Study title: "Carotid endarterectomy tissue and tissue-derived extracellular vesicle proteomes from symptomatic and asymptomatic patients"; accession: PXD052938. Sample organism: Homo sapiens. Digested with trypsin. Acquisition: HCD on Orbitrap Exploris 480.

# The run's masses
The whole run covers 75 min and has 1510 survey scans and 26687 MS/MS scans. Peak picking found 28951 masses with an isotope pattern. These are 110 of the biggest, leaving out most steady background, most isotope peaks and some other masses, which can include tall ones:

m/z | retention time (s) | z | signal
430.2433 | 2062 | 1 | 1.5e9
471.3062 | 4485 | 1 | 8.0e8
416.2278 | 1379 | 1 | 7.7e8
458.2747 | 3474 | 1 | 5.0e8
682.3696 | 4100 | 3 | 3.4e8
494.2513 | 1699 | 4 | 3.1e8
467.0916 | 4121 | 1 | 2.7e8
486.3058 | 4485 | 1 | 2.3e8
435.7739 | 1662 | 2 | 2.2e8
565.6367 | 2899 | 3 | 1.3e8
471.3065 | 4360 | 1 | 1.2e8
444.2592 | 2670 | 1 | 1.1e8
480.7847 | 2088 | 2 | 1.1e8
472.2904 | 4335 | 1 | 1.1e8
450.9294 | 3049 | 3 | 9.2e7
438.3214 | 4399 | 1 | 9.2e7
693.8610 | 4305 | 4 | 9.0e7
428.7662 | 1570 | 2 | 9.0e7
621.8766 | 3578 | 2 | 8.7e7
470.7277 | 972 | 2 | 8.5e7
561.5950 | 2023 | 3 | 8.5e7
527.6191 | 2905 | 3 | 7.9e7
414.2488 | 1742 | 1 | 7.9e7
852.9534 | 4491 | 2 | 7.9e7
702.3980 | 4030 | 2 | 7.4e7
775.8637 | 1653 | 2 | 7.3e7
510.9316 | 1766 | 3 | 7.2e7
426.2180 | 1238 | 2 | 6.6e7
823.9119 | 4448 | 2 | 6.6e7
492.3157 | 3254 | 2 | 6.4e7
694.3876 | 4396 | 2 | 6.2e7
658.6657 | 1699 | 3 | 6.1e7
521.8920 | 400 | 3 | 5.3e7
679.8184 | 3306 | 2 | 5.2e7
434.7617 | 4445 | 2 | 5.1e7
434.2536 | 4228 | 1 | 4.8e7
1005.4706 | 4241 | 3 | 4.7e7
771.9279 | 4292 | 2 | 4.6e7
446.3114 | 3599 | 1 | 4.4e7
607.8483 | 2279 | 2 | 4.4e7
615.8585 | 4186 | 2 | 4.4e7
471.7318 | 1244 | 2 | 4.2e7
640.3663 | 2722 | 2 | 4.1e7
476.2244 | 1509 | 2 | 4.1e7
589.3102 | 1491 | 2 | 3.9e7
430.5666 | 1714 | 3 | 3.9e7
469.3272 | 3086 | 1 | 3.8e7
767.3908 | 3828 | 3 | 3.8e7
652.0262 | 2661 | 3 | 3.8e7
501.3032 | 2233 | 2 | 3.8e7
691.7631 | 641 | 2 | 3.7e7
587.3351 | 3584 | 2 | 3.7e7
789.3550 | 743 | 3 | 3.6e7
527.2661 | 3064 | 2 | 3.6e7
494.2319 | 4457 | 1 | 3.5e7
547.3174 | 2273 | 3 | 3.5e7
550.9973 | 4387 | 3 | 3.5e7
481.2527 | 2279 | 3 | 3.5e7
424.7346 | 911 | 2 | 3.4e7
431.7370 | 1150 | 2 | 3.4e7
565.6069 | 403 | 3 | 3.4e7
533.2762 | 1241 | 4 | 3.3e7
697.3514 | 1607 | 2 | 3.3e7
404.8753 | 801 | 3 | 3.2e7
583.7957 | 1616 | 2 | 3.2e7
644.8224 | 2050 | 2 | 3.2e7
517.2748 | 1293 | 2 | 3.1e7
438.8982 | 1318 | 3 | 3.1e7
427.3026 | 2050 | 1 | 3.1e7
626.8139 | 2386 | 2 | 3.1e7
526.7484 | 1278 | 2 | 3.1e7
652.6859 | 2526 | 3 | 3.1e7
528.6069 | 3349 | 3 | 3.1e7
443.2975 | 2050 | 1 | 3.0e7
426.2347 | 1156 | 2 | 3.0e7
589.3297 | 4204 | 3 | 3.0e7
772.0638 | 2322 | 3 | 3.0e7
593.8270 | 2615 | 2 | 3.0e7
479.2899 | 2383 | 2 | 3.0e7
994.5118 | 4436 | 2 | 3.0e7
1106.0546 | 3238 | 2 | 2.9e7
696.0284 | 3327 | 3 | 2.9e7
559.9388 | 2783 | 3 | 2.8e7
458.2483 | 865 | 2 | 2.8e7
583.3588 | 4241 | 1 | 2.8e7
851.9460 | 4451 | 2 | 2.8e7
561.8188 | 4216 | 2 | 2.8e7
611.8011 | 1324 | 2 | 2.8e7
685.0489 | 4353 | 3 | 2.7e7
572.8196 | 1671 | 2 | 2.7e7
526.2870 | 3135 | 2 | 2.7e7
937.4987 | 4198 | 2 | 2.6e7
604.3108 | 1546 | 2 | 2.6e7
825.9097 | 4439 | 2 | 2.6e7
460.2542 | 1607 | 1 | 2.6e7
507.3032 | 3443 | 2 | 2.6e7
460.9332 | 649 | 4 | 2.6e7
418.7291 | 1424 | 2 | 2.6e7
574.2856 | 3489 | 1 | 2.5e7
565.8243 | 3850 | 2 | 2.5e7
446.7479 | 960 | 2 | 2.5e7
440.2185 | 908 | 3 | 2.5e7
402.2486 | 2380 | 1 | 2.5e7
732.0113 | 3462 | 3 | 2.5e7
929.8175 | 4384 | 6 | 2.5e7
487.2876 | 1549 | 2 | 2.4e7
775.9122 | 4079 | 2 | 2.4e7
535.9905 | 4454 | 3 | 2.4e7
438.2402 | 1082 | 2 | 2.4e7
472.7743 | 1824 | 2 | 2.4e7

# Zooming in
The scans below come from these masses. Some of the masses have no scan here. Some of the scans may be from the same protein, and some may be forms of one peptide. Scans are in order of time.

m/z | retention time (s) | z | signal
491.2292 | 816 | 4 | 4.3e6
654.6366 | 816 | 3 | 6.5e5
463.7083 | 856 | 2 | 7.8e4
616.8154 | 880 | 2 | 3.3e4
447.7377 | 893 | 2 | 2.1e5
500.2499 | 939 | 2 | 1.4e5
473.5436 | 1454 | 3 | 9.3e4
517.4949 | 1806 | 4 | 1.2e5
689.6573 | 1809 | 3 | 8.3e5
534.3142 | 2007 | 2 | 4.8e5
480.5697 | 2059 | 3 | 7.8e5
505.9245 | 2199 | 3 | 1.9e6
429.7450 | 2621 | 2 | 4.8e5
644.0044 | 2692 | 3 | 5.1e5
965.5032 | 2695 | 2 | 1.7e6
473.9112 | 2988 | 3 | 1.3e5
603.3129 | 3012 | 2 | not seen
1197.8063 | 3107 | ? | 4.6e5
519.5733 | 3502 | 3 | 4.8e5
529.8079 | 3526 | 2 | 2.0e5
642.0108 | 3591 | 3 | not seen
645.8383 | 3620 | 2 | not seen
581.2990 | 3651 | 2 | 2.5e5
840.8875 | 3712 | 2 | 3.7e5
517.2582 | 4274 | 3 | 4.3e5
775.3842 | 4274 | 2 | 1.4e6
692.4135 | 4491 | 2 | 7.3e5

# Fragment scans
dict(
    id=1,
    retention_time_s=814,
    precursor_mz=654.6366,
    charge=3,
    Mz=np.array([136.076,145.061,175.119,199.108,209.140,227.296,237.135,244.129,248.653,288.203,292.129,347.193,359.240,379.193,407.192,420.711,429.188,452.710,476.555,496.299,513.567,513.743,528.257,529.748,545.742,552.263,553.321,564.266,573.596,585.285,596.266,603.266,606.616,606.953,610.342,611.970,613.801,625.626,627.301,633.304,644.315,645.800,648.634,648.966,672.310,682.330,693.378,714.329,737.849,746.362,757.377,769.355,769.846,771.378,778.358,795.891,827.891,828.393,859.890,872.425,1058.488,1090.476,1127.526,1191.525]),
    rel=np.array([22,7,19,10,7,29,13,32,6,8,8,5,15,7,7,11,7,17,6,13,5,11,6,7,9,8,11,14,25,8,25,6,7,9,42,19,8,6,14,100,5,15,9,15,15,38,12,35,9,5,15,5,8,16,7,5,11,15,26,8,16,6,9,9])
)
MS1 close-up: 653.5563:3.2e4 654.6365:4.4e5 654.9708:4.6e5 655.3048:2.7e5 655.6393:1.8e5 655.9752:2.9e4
Assignment: SGVYQHVTGEM[Oxidation]M[Oxidation]GGHAIR - 0.99
Protein: Cathepsin B (CTSB, P07858)
Peak identities:
mz,ion
136.076,imm(Y)
145.061,b2
175.119,y1
209.140,HV-28 internal
237.135,HV internal
244.129,b3
248.653,y4(2+)
288.203,y2
292.129,YQ internal
347.193,y7-64(2+)
359.240,y3
379.193,y7(2+)
407.192,b4
420.711,y8-64(2+)
429.188,YQH internal
452.710,y8(2+)
496.299,y4
513.743,y10-64(2+)
528.257,VYQH internal
529.748,b10(2+)
545.742,y10(2+)
553.321,y5
564.266,y11-64(2+)
573.596,y15(3+)
596.266,y11(2+)
603.266,b11(2+)
606.616,y16(3+)
606.953,y16(3+) iso1
610.342,y6
613.801,y12-64(2+)
625.626,y17(3+)
633.304,precursor-64(3+)
644.315,a6
645.800,y12(2+)
648.634,precursor-18(3+)
648.966,precursor-17(3+)
672.310,b6
682.330,y13-64(2+)
693.378,y7-64
714.329,y13(2+)
746.362,y14-64(2+)
757.377,y7
769.355,y14-18(2+)
769.846,y14-17(2+)
771.378,b7
778.358,y14(2+)
827.891,y15-64(2+)
828.393,y15-64(2+) iso1
859.890,y15(2+)
872.425,b8
1058.488,b10
1090.476,y10
1127.526,y11-64
1191.525,y11

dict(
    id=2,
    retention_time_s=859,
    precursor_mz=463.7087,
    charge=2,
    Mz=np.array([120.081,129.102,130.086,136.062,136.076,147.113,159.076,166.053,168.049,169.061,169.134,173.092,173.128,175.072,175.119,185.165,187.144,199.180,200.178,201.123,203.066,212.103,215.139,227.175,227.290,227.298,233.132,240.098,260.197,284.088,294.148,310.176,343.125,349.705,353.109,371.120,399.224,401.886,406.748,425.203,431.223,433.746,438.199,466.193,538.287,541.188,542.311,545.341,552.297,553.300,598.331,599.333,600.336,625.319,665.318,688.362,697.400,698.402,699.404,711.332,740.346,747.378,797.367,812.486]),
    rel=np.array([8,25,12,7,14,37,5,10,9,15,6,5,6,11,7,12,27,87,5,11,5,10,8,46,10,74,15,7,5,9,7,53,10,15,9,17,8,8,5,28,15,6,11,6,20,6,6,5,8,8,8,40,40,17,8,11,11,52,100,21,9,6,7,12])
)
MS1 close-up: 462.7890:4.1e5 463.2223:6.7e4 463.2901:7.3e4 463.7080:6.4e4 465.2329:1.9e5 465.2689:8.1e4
Assignment: EGDSLDYK - 0.99
Protein: Integrin alpha-X (ITGAX, P20702)
Peak identities:
mz,ion
129.102,y1-18
130.086,y1-17
136.076,imm(Y)
147.113,y1
159.076,a2
169.061,b2-18
284.088,b3-18
310.176,y2
371.120,b4-18
425.203,y3
538.287,y4
625.319,y5
740.346,y6
797.367,y7

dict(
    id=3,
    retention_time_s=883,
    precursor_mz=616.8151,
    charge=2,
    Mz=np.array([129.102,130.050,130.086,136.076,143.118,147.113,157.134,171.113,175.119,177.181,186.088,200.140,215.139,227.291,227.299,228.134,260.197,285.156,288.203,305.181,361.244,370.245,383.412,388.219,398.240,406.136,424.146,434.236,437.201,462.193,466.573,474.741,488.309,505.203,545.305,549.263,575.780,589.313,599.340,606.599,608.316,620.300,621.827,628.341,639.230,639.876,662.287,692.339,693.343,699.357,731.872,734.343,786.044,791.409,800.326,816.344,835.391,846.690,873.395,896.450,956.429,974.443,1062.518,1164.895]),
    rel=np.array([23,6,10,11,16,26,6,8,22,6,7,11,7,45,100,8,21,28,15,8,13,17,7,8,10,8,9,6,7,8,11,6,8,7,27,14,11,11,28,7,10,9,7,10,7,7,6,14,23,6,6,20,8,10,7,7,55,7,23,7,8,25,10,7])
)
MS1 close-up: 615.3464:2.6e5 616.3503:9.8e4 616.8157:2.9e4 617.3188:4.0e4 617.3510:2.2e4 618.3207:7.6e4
Assignment: VANITNADSATR - 0.99
Protein: Stomatin (STOM, P27105)
Peak identities:
mz,ion
143.118,a2
171.113,b2
175.119,y1
285.156,b3
370.245,a4
398.240,b4
434.236,y4
474.741,y9(2+)
549.263,y5
620.300,y6
734.343,y7
835.391,y8
1062.518,y10

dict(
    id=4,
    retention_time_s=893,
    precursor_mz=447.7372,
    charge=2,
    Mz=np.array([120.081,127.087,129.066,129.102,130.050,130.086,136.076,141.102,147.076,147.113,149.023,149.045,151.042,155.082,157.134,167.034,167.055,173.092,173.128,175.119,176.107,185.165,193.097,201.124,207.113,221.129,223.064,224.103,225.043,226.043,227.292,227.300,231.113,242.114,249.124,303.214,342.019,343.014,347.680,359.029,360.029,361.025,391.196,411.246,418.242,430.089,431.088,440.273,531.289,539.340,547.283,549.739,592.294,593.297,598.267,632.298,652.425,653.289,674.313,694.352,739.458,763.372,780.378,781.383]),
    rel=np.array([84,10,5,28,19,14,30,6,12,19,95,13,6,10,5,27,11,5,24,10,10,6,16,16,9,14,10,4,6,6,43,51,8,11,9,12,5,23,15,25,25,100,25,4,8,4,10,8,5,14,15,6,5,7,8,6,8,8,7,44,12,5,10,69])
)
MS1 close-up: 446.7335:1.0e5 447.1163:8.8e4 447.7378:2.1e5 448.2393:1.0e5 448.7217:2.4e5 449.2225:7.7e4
Assignment: ISFEDRK - 0.99
Protein: Filamin-A (FLNA, P21333)
Peak identities:
mz,ion
120.081,imm(F)
129.102,y1-18
130.086,y1-17
147.113,y1
173.128,a2
201.124,b2
303.214,y2
347.680,y5(2+)
391.196,y6(2+)
418.242,y3
547.283,y4
694.352,y5
763.372,y6-18
781.383,y6

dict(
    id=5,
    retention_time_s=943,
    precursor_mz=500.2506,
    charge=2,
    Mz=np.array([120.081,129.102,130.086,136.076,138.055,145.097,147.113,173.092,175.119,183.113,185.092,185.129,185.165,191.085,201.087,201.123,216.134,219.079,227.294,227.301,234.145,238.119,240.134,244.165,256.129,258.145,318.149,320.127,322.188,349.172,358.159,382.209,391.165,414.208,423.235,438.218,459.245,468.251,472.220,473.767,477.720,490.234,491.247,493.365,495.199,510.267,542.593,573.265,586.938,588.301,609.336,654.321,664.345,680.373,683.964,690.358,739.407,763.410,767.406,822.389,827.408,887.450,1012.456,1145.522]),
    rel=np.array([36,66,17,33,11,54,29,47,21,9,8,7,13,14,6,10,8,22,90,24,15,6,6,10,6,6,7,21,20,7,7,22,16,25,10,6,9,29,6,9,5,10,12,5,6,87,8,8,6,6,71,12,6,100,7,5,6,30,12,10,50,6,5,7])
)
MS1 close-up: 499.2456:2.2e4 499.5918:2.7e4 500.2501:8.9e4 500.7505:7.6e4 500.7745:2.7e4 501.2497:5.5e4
Assignment: TAM[Oxidation]AVSTFR - 0.99
Protein: Complement component C8 gamma chain (C8G, P07360)
Peak identities:
mz,ion
120.081,imm(F)
145.097,a2
173.092,b2
175.119,y1
191.085,AM[Oxidation]-28 internal
219.079,AM[Oxidation] internal
240.134,AVS-18 internal
256.129,b3-64
258.145,AVS internal
318.149,M[Oxidation]AV internal
320.127,b3
322.188,y2
382.209,y7-64(2+)
391.165,b4
414.208,y7(2+)
423.235,y3
468.251,precursor-64(2+)
472.220,b5-18
490.234,b5
491.247,precursor-18(2+)
510.267,y4
609.336,y5
680.373,y6
763.410,y7-64
827.408,y7

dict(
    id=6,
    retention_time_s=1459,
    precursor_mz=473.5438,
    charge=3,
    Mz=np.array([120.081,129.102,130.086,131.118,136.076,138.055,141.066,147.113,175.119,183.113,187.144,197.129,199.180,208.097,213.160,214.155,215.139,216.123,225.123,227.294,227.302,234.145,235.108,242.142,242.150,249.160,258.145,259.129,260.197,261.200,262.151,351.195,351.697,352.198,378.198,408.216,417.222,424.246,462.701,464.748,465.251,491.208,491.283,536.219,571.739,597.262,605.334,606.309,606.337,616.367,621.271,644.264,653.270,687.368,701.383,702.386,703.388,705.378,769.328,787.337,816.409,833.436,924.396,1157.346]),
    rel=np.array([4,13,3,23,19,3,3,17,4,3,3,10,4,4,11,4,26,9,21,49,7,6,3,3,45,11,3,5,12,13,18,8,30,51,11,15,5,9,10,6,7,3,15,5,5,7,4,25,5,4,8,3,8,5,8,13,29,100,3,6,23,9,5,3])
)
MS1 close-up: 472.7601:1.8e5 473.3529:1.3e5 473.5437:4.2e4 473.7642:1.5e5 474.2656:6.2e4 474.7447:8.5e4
Assignment: IYAM[Oxidation]HW[Trp->Kynurenin]GYDSR - 0.40
Protein: Guanine nucleotide-binding protein subunit beta-4 (GNB4, Q9HAV0), if the peptide is right
Peak identities:
mz,ion
136.076,imm(Y)
175.119,y1
249.160,a2
262.151,y2
462.701,y7(2+)
536.219,y8(2+)
571.739,y9(2+)
597.262,y5
621.271,y10-64(2+)
644.264,y10-18(2+)
653.270,y10(2+)
769.328,y6-18
787.337,y6
924.396,y7

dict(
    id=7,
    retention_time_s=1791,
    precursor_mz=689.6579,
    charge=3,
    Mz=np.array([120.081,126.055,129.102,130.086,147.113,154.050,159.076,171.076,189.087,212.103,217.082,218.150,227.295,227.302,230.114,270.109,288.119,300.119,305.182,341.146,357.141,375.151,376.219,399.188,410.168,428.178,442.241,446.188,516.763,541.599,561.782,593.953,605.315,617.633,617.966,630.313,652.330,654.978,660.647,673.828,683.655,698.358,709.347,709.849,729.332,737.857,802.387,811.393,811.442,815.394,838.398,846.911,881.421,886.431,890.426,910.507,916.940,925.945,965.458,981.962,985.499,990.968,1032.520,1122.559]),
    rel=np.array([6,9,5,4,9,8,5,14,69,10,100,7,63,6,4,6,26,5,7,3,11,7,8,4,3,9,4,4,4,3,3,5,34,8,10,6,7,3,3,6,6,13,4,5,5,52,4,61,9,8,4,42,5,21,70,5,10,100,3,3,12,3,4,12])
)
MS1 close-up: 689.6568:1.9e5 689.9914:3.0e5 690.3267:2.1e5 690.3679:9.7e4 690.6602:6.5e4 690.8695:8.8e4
Assignment: SEASAFGASHHVAYFEASAK - 0.99
Protein: Ras-related protein R-Ras (RRAS, P10301)
Peak identities:
mz,ion
120.081,imm(F)
129.102,y1-18
130.086,y1-17
147.113,y1
159.076,AS internal
189.087,a2
212.103,ASA-18 internal
217.082,b2
218.150,y2
230.114,ASA internal
270.109,b3-18
288.119,b3
305.182,y3
357.141,b4-18
375.151,b4
376.219,y4
428.178,b5-18
446.188,b5
561.782,y10(2+)
593.953,y17(3+)
617.633,y18(3+)
617.966,y18(3+) iso1
630.313,y11(2+)
652.330,y6
660.647,y19(3+)
673.828,y12(2+)
683.655,precursor-18(3+)
709.347,y13(2+)
709.849,y13(2+) iso1
737.857,y14(2+)
802.387,y15-18(2+)
811.393,y15(2+)
815.394,y7
838.398,y16-17(2+)
846.911,y16(2+)
881.421,y17-18(2+)
886.431,y8
890.426,y17(2+)
916.940,y18-18(2+)
925.945,y18(2+)
981.962,y19-17(2+)
985.499,y9
1122.559,y10

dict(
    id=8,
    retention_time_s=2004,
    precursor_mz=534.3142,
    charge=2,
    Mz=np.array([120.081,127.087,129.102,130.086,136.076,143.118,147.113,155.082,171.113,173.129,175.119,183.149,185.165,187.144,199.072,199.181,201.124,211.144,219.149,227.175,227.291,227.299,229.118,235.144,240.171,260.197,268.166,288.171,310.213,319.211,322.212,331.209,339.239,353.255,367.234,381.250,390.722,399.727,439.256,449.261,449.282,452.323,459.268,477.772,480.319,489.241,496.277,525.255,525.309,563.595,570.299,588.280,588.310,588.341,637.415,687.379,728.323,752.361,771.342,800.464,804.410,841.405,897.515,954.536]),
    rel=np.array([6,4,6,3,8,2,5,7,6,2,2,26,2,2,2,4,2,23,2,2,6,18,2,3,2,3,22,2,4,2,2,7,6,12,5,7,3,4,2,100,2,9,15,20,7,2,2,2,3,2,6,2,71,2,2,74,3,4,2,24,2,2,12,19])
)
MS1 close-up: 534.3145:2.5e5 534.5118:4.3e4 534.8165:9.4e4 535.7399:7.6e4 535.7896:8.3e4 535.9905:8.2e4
Assignment: LGPLVEQGRV - 0.99
Protein: Apolipoprotein E (APOE, P02649)
Peak identities:
mz,ion
127.087,GP-28 internal
143.118,a2
155.082,GP internal
171.113,b2
183.149,PL-28 internal
201.124,VE-28 internal
211.144,PL internal
229.118,VE internal
240.171,a3
268.166,b3
310.213,PLV internal
331.209,y3
353.255,a4
367.234,GPLV internal
381.250,b4
439.256,PLVE internal
449.261,y8(2+)
452.323,a5
459.268,y4
477.772,y9(2+)
480.319,b5
525.309,precursor-18(2+)
570.299,y5-18
588.310,y5
687.379,y6
800.464,y7
897.515,y8
954.536,y9

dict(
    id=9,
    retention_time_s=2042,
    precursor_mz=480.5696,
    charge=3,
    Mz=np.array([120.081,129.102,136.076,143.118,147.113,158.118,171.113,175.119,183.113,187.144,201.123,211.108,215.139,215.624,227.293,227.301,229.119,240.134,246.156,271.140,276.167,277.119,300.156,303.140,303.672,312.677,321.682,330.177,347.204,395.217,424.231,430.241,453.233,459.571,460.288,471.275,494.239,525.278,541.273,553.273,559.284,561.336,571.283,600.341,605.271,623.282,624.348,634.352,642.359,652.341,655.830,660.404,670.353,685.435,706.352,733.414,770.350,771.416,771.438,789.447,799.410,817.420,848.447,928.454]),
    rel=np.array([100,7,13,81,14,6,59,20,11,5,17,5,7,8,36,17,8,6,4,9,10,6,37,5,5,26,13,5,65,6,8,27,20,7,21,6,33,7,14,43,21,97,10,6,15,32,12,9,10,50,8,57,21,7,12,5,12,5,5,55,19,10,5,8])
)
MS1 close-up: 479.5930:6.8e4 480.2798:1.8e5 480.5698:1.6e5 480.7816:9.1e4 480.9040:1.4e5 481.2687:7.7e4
Assignment: EGVREVFEM[Oxidation]ATR - 0.98
Protein: Rho-related GTP-binding protein RhoC (RHOC, P08134)
Peak identities:
mz,ion
120.081,imm(F)
175.119,y1
276.167,y2
303.140,y5-18(2+)
330.177,y3-17
347.204,y3
424.231,b4-18
430.241,y4-64
494.239,y4
553.273,b5-18
559.284,y5-64
571.283,b5
605.271,y5-18
623.282,y5
642.359,a6
652.341,b6-18
655.830,y11(2+)
670.353,b6
706.352,y6-64
770.350,y6
799.410,b7-18
817.420,b7
928.454,b8-18
Apparently also in the isolation window: GLEVTITAR, 2+, precursor 480.28. Ions: b2 171.113, y2 246.156, b3 300.156, y4 460.288, y5 561.336, y6 660.404, y7 789.447

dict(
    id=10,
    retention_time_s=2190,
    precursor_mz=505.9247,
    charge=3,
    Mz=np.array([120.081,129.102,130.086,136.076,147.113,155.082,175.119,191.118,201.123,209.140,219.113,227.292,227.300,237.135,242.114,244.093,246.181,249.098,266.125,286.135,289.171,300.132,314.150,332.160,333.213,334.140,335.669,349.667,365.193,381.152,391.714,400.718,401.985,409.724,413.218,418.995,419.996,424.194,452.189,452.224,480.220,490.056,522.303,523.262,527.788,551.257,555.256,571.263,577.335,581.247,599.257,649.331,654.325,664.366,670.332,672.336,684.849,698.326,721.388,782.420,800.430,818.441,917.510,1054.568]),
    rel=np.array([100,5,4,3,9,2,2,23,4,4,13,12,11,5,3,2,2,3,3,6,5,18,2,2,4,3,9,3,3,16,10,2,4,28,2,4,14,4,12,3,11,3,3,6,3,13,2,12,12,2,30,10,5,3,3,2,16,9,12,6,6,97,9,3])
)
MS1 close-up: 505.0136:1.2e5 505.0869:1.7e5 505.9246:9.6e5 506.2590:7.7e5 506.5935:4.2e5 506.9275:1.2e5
Assignment: FADQHVPGSPFSVK - 0.99
Protein: Filamin-A (FLNA, P21333)
Peak identities:
mz,ion
120.081,imm(F)
129.102,y1-18
130.086,y1-17
147.113,y1
155.082,PG internal
191.118,a2
209.140,HV-28 internal
219.113,b2
237.135,HV internal
242.114,PGS internal
244.093,DQ internal
246.181,y2
266.125,QH internal
289.171,y5(2+)
300.132,b5(2+)
314.150,SPF-18 internal
332.160,SPF internal
333.213,y3
334.140,b3
349.667,b6(2+)
365.193,QHV internal
381.152,DQH internal
400.718,y8-18(2+)
409.724,y8(2+)
452.189,ADQH internal
480.220,DQHV internal
527.788,y10(2+)
571.263,a5
577.335,y5
581.247,b5-18
599.257,b5
649.331,y12(2+)
664.366,y6
670.332,a6
684.849,y13(2+)
698.326,b6
721.388,y7
800.430,y8-18
818.441,y8
917.510,y9
1054.568,y10

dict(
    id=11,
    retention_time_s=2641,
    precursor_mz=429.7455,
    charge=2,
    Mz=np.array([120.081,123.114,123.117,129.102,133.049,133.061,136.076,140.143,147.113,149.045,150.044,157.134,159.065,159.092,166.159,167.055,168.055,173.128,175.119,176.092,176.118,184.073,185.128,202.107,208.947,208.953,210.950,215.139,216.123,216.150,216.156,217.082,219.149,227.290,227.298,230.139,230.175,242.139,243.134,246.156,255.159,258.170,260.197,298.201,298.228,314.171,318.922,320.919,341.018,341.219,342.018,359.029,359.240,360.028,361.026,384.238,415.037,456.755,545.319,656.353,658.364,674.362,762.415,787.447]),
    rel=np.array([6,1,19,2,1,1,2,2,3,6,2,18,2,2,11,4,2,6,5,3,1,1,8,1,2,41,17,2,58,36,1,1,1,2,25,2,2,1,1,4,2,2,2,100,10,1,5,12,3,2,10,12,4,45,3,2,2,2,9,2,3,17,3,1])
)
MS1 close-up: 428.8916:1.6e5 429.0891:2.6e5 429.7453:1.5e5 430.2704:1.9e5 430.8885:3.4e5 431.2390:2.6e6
Assignment: ALEWLAR - 0.90
Protein: Immunoglobulin mu heavy chain (P0DOX6) (or a close relative)
Peak identities:
mz,ion
157.134,a2
159.092,imm(W)
175.119,y1
185.128,b2
246.156,y2
314.171,b3
359.240,y3
545.319,y4
656.353,y5-18
674.362,y5
787.447,y6

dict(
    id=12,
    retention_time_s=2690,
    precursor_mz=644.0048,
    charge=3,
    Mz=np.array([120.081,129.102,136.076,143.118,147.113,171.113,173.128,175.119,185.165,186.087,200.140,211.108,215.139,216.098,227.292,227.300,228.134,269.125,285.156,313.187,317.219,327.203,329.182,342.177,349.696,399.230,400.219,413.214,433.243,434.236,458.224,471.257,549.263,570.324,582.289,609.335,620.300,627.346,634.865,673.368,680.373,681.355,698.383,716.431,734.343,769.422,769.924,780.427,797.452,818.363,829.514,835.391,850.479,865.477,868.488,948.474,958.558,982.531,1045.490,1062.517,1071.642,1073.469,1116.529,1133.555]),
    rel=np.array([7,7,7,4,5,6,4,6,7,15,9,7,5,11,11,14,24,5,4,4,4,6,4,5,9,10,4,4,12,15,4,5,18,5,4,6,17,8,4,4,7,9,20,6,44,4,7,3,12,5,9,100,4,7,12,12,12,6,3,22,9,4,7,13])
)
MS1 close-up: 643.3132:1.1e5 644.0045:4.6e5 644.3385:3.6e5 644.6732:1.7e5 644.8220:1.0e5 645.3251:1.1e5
Compared with scan 3, the neutral mass is about 697.38 Da heavier. Recurring here: that scan's y1, y4, y5, y6, y7, y8 and y10. Moved by the same mass: scan 3's b2 to 868.488 (b9 here), b3 to 982.531 (b10 here).
Assignment: VQNATLAVANITNADSATR - 0.99
Protein: Stomatin (STOM, P27105)
Peak identities:
mz,ion
143.118,AV-28 internal
171.113,AV internal
175.119,y1
186.087,NA internal
200.140,a2
211.108,b2-17
215.139,TL internal
228.134,b2
285.156,VAN internal
342.177,b3
400.219,NATL internal
413.214,b4
434.236,y4
549.263,y5
609.335,b6-18
620.300,y6
627.346,b6
680.373,b7-18
681.355,b7-17
698.383,b7
734.343,y7
780.427,b8-17
797.452,b8
818.363,y8-17
835.391,y8
850.479,b9-18
868.488,b9
948.474,y9
982.531,b10
1045.490,y10-17
1062.517,y10
1116.529,y11-17
1133.555,y11
Apparently also in the isolation window: NTLELSNGVIVK, 2+, precursor 643.87. Ions: y1 147.113, b2 216.098, b3 329.182, b4 458.224, y7 716.431, y8 829.514, y9 958.558, y10 1071.642

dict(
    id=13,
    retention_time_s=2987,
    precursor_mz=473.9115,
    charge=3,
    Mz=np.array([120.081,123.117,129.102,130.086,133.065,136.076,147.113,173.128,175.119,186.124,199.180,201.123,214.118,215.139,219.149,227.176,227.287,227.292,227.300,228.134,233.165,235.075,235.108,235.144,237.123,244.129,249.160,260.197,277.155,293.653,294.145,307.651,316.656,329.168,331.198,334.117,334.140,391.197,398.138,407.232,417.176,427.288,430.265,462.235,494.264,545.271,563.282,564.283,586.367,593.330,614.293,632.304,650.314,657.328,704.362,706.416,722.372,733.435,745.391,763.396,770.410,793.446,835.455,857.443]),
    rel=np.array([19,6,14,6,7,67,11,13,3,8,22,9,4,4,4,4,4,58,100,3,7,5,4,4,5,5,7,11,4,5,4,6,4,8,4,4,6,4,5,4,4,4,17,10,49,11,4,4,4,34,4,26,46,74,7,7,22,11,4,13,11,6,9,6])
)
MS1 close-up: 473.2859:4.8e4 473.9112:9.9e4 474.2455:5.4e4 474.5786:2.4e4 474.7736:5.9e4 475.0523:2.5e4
Assignment: KN[Deamidated]FATSLYSM[Oxidation]IK - 0.99
Protein: Annexin A5 (ANXA5, P08758)
Peak identities:
mz,ion
120.081,imm(F)
129.102,y1-18
130.086,y1-17
136.076,imm(Y)
147.113,y1
173.128,SL-28 internal
201.123,SL internal
235.075,SM[Oxidation] internal
244.129,b2
249.160,LY-28 internal
260.197,y2
277.155,LY internal
316.656,b6-18(2+)
329.168,y5(2+)
334.140,N[Deamidated]FA internal
391.197,b3
398.138,YSM[Oxidation] internal
407.232,y3
430.265,y4-64
462.235,b4
494.264,y4
545.271,b5-18
563.282,b5
593.330,y5-64
632.304,b6-18
650.314,b6
657.328,y5
706.416,y6-64
745.391,b7-18
763.396,b7
770.410,y6
793.446,y7-64
857.443,y7

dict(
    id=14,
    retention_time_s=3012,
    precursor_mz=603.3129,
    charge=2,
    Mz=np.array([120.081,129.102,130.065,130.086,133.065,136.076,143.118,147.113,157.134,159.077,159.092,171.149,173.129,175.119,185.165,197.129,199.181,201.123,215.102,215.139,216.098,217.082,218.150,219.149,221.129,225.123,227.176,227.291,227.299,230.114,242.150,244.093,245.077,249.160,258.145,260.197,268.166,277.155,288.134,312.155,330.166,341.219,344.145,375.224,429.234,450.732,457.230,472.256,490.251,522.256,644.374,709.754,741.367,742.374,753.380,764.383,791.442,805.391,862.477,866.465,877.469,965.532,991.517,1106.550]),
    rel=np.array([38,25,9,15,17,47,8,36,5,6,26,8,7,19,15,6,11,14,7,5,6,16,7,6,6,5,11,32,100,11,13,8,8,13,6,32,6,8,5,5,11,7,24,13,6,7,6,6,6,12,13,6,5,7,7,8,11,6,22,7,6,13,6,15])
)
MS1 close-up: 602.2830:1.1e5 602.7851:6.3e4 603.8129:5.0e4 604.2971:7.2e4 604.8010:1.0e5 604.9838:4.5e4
Assignment: VDEAFEQLVR - 0.99
Protein: Ras-related protein R-Ras (RRAS, P10301)
Peak identities:
mz,ion
120.081,imm(F)
175.119,y1
215.102,b2
344.145,b3
644.374,y5
791.442,y6
862.477,y7
991.517,y8
1106.550,y9

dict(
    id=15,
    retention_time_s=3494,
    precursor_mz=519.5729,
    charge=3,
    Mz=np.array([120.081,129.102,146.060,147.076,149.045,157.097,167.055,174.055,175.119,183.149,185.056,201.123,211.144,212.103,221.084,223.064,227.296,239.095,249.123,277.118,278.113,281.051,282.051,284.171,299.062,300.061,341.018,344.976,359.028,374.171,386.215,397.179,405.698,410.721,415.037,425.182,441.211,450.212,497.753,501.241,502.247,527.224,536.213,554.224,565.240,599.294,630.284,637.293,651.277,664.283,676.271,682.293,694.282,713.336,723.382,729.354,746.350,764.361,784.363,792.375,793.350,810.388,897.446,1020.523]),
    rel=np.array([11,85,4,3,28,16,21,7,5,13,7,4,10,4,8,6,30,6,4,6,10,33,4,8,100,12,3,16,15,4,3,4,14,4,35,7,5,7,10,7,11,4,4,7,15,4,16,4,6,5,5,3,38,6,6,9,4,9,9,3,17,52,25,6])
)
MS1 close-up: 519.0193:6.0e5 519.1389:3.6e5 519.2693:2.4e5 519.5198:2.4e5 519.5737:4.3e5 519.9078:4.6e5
Assignment: SW[Trp->Kynurenin]FEPLVEDM[Oxidation]QR - 0.90
Protein: Apolipoprotein E (APOE, P02649)
Peak identities:
mz,ion
120.081,imm(F)
175.119,y1
278.113,b2
386.215,y3-64
397.179,y6(2+)
425.182,b3
450.212,y3
501.241,y4-64
502.247,y8(2+)
536.213,b4-18
554.224,b4
565.240,y4
630.284,y5-64
651.277,b5
676.271,y5-18
694.282,y5
729.354,y6-64
746.350,b6-18
764.361,b6
793.350,y6

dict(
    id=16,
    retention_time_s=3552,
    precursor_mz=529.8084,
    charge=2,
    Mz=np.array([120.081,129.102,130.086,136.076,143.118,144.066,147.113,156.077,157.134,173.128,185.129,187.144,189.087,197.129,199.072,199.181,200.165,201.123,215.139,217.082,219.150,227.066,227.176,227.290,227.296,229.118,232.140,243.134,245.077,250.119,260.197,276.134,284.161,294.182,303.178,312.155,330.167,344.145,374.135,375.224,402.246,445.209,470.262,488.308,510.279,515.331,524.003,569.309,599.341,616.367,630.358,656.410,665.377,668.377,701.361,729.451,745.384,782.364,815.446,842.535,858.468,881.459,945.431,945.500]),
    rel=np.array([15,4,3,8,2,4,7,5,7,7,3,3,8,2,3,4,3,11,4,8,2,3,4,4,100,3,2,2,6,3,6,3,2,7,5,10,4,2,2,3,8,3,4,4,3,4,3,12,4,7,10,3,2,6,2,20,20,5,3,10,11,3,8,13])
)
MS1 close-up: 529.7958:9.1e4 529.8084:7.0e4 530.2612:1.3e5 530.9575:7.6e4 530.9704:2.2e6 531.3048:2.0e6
Assignment: DTILQLN[Deamidated]LK - 0.99
Protein: Guanine nucleotide-binding protein G(q) subunit alpha (GNAQ, P50148) (or a close relative)
Peak identities:
mz,ion
129.102,y1-18
130.086,y1-17
147.113,y1
189.087,a2
199.072,b2-18
217.082,b2
260.197,y2
312.155,b3-18
330.167,b3
375.224,y3
470.262,LQLN[Deamidated] internal
488.308,y4
599.341,y5-17
616.367,y5
729.451,y6
842.535,y7

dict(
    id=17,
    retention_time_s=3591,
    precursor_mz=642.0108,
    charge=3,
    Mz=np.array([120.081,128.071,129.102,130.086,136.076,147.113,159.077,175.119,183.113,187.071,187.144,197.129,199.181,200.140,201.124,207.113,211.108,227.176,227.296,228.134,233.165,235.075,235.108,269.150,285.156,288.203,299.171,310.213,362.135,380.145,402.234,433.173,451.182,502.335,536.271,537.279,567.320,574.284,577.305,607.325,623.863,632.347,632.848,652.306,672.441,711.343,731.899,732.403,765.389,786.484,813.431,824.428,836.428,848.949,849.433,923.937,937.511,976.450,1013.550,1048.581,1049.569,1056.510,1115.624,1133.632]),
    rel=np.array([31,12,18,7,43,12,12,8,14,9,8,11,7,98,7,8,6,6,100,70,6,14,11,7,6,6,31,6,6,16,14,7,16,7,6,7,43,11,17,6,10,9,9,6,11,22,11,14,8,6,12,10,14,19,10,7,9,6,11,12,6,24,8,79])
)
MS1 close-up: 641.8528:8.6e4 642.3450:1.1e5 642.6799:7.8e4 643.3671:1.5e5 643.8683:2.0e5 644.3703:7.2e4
Assignment: NLAYDTLPVLIHGN[Deamidated]GPTK - 0.98
Protein: Procollagen-lysine,2-oxoglutarate 5-dioxygenase 1 (PLOD1, Q02809)
Peak identities:
mz,ion
129.102,y1-18
130.086,y1-17
136.076,imm(Y)
147.113,y1
197.129,PV internal
199.181,LI-28 internal
200.140,a2
207.113,AY-28 internal
211.108,b2-17
227.176,LI internal
228.134,b2
235.108,AY internal
299.171,b3
310.213,LPV internal
362.135,YDT-18 internal
380.145,YDT internal
402.234,y4
451.182,AYDT internal
567.320,y11(2+)
574.284,y6
623.863,y12(2+)
711.343,y7
731.899,y14(2+)
732.403,y14(2+) iso1
813.431,y15(2+)
824.428,y8
848.949,y16(2+)
937.511,y9
1115.624,y11-18
1133.632,y11

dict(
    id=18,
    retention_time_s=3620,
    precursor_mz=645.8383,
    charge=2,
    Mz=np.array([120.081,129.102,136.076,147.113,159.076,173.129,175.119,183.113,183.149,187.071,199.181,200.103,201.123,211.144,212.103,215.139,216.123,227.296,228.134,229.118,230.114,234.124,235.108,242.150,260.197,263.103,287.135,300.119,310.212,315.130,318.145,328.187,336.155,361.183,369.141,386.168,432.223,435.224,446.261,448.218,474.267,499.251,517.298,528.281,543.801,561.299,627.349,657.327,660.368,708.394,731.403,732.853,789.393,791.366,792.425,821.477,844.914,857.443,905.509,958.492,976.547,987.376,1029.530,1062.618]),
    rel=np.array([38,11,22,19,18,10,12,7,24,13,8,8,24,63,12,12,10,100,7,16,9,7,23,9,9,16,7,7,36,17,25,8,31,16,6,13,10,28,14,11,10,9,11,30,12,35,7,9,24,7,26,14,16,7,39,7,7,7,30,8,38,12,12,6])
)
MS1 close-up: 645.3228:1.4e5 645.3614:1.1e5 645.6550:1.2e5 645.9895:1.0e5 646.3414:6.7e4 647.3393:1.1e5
Assignment: DAQALFQAGELK - 0.99
Protein: Annexin A5 (ANXA5, P08758)
Peak identities:
mz,ion
120.081,imm(F)
129.102,y1-18
147.113,y1
159.076,a2
187.071,b2
260.197,y2
287.135,a3
315.130,b3
369.141,b4-17
386.168,b4
446.261,y4
499.251,b5
517.298,y5
543.801,y10-18(2+)
627.349,y6-18
792.425,y7
905.509,y8
976.547,y9

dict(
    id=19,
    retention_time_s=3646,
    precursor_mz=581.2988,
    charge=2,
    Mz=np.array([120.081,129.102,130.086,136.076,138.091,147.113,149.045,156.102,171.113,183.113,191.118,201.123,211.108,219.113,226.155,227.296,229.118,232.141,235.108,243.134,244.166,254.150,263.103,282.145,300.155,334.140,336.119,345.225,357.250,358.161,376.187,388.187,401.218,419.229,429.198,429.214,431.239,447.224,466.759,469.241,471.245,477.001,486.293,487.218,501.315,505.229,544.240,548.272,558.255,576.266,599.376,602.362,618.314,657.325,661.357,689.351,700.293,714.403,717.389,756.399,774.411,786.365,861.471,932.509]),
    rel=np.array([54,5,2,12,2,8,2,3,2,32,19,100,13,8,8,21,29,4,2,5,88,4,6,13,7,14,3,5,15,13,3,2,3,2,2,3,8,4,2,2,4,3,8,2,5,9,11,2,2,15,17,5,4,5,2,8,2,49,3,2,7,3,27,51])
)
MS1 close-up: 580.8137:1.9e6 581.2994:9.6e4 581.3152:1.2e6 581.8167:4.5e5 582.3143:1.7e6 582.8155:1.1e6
Assignment: [Gln->pyro-Glu]-QLYGDTGVLGR - 0.90
Protein: Complement component C8 gamma chain (C8G, P07360)
Peak identities:
mz,ion
136.076,imm(Y)
232.141,y2
345.225,y3
388.187,b3
469.241,y9(2+)
501.315,y5
602.362,y6
700.293,b7-18
717.389,y7
756.399,y8-18
774.411,y8
Apparently also in the isolation window: EVAFDLEIPK, 2+, precursor 580.81. Ions: y1 147.113, b2 229.118, y2 244.166, b3 300.155, y3 357.250, b4 447.224, y4 486.293, y5 599.376, y6 714.403, y7 861.471, y8 932.509

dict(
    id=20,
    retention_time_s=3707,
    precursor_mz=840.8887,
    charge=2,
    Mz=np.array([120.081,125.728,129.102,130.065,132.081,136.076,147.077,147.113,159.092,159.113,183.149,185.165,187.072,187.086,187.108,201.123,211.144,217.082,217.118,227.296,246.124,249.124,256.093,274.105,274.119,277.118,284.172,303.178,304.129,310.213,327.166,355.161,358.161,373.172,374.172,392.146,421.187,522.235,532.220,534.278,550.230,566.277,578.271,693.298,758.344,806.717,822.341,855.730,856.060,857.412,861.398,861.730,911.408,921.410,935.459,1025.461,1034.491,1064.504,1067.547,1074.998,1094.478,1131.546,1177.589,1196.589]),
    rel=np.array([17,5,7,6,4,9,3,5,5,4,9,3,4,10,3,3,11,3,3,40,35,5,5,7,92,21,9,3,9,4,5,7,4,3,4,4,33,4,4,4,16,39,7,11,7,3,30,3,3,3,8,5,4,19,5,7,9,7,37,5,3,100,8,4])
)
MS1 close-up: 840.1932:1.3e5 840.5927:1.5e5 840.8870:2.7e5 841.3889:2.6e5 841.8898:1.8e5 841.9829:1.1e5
Assignment: SWFEPLVEDM[Oxidation]QRQ - 0.99
Protein: Apolipoprotein E (APOE, P02649)
Peak identities:
mz,ion
120.081,imm(F)
147.077,y1
159.092,imm(W)
183.149,PL-28 internal
211.144,PL internal
246.124,a2
249.124,FE-28 internal
274.119,b2
277.118,FE internal
303.178,y2
310.213,PLV internal
374.172,FEP internal
421.187,b3
522.235,a4
532.220,b4-18
534.278,y9-64(2+)
550.230,b4
566.277,y9(2+)
578.271,y4
693.298,y5
758.344,y6-64
822.341,y6
857.412,y7-64
921.410,y7
1034.491,y8
1067.547,y9-64
1131.546,y9
1196.589,y10-64

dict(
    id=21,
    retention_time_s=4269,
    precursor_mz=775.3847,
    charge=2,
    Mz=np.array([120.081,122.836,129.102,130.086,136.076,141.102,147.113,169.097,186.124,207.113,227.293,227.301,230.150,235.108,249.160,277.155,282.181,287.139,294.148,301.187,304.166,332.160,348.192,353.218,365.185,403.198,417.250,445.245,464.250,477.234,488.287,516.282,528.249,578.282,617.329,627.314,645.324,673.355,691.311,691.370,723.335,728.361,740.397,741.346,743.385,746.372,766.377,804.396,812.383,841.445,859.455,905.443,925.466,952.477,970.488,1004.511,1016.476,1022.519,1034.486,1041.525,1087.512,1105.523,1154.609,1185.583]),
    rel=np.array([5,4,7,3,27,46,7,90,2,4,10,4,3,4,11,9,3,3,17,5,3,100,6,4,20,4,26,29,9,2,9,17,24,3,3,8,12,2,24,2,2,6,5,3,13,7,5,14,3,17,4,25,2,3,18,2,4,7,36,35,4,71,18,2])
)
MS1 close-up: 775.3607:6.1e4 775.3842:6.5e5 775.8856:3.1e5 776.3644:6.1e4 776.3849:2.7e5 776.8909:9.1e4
Assignment: PAYLAETLYYAM[Oxidation]K - 0.99
Protein: Annexin A5 (ANXA5, P08758)
Peak identities:
mz,ion
129.102,y1-18
130.086,y1-17
136.076,imm(Y)
141.102,a2
147.113,y1
169.097,b2
207.113,AY-28 internal
230.150,y2-64
235.108,AY internal
249.160,YL-28 internal
277.155,YL internal
294.148,y2
301.187,y3-64
304.166,a3
332.160,b3
348.192,AYL internal
365.185,y3
417.250,a4
445.245,b4
464.250,y4-64
477.234,YLAE internal
488.287,a5
516.282,b5
528.249,y4
617.329,a6
627.314,b6-18
645.324,b6
691.311,y5
728.361,b7-18
740.397,y6-64
743.385,precursor-64(2+)
746.372,b7
766.377,precursor-18(2+)
804.396,y6
841.445,b8-18
859.455,b8
905.443,y7
970.488,y8-64
1004.511,b9-18
1016.476,y8-18
1022.519,b9
1034.486,y8
1041.525,y9-64
1087.512,y9-18
1105.523,y9
1154.609,y10-64
1185.583,b10

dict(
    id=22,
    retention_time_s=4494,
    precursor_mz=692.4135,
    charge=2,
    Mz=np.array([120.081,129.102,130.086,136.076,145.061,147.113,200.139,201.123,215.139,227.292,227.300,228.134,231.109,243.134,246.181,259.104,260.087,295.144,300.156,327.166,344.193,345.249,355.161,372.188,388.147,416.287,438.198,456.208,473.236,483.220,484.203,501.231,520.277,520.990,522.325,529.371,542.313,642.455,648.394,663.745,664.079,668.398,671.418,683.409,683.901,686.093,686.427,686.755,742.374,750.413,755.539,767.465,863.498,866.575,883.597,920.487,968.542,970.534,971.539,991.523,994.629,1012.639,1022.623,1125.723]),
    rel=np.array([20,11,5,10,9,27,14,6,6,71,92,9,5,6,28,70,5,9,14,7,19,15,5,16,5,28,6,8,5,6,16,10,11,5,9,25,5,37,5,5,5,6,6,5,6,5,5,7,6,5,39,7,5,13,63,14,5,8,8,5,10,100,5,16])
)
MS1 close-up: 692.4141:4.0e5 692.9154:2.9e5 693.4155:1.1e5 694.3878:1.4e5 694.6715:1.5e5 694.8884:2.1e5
Assignment: SGNLEQLLLAVVK - 0.99
Protein: Annexin A5 (ANXA5, P08758)
Peak identities:
mz,ion
129.102,y1-18
130.086,y1-17
145.061,b2
147.113,y1
200.139,NL-28 internal
215.139,LE-28 internal
228.134,NL internal
231.109,a3
243.134,LE internal
246.181,y2
259.104,b3
344.193,a4
345.249,y3
355.161,b4-17
372.188,b4
416.287,y4
473.236,a5
483.220,b5-18
484.203,b5-17
501.231,b5
529.371,y5
642.455,y6
683.409,precursor-18(2+)
683.901,precursor-17(2+)
742.374,b7
755.539,y7
866.575,y8-17
883.597,y8
968.542,b9
994.629,y9-18
1012.639,y9
1125.723,y10

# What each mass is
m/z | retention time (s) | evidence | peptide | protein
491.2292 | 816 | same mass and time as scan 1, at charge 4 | SGVYQHVTGEM[Oxidation]M[Oxidation]GGHAIR | CTSB
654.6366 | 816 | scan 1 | SGVYQHVTGEM[Oxidation]M[Oxidation]GGHAIR | CTSB
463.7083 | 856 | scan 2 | EGDSLDYK | ITGAX
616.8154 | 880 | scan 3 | VANITNADSATR | STOM
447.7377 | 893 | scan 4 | ISFEDRK | FLNA
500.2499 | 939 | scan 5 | TAM[Oxidation]AVSTFR | C8G
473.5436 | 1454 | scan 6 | IYAM[Oxidation]HW[Trp->Kynurenin]GYDSR (only a guess) | GNB4, if the peptide is right
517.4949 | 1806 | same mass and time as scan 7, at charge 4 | SEASAFGASHHVAYFEASAK | RRAS
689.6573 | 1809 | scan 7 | SEASAFGASHHVAYFEASAK | RRAS
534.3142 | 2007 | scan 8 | LGPLVEQGRV | APOE
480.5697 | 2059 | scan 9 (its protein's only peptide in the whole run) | EGVREVFEM[Oxidation]ATR | RHOC (rests on one peptide)
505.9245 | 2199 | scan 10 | FADQHVPGSPFSVK | FLNA
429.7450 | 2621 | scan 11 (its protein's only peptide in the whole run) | ALEWLAR | Immunoglobulin mu heavy chain (P0DOX6) (or a close relative) (rests on one peptide)
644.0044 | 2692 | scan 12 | VQNATLAVANITNADSATR | STOM
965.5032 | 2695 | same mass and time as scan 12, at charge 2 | VQNATLAVANITNADSATR | STOM
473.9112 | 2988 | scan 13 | KN[Deamidated]FATSLYSM[Oxidation]IK | ANXA5
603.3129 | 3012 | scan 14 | VDEAFEQLVR | RRAS
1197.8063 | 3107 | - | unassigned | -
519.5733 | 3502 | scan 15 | SW[Trp->Kynurenin]FEPLVEDM[Oxidation]QR | APOE
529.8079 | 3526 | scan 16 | DTILQLN[Deamidated]LK | GNAQ (or a close relative)
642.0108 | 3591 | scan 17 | NLAYDTLPVLIHGN[Deamidated]GPTK | PLOD1
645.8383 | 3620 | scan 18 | DAQALFQAGELK | ANXA5
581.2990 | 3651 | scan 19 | [Gln->pyro-Glu]-QLYGDTGVLGR | C8G
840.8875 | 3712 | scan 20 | SWFEPLVEDM[Oxidation]QRQ | APOE
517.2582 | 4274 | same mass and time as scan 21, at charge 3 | PAYLAETLYYAM[Oxidation]K | ANXA5
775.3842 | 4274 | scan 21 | PAYLAETLYYAM[Oxidation]K | ANXA5
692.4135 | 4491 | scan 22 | SGNLEQLLLAVVK | ANXA5

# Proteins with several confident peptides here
- Scans 3 and 12: 2 peptides of Stomatin (STOM, P27105). These scans cover residues 126-144 of its 288 residues.
- Scans 4 and 10: 2 peptides of Filamin-A (FLNA, P21333). These scans cover residues 2120-2133 and 2283-2289 of its 2647 residues.
- Scans 5 and 19: 2 peptides of Complement component C8 gamma chain (C8G, P07360). These scans cover residues 82-90 and 101-111 of its 202 residues.
- Scans 7 and 14: 2 peptides of Ras-related protein R-Ras (RRAS, P10301). These scans cover residues 155-174 and 179-188 of its 218 residues.
- Scans 8, 15 and 20: 3 peptides of Apolipoprotein E (APOE, P02649). These scans cover residues 199-208 and 281-293 of its 317 residues.
- Scans 13, 18, 21 and 22: 4 peptides of Annexin A5 (ANXA5, P08758). These scans cover residues 175-186, 230-242, 248-260 and 290-301 of its 320 residues.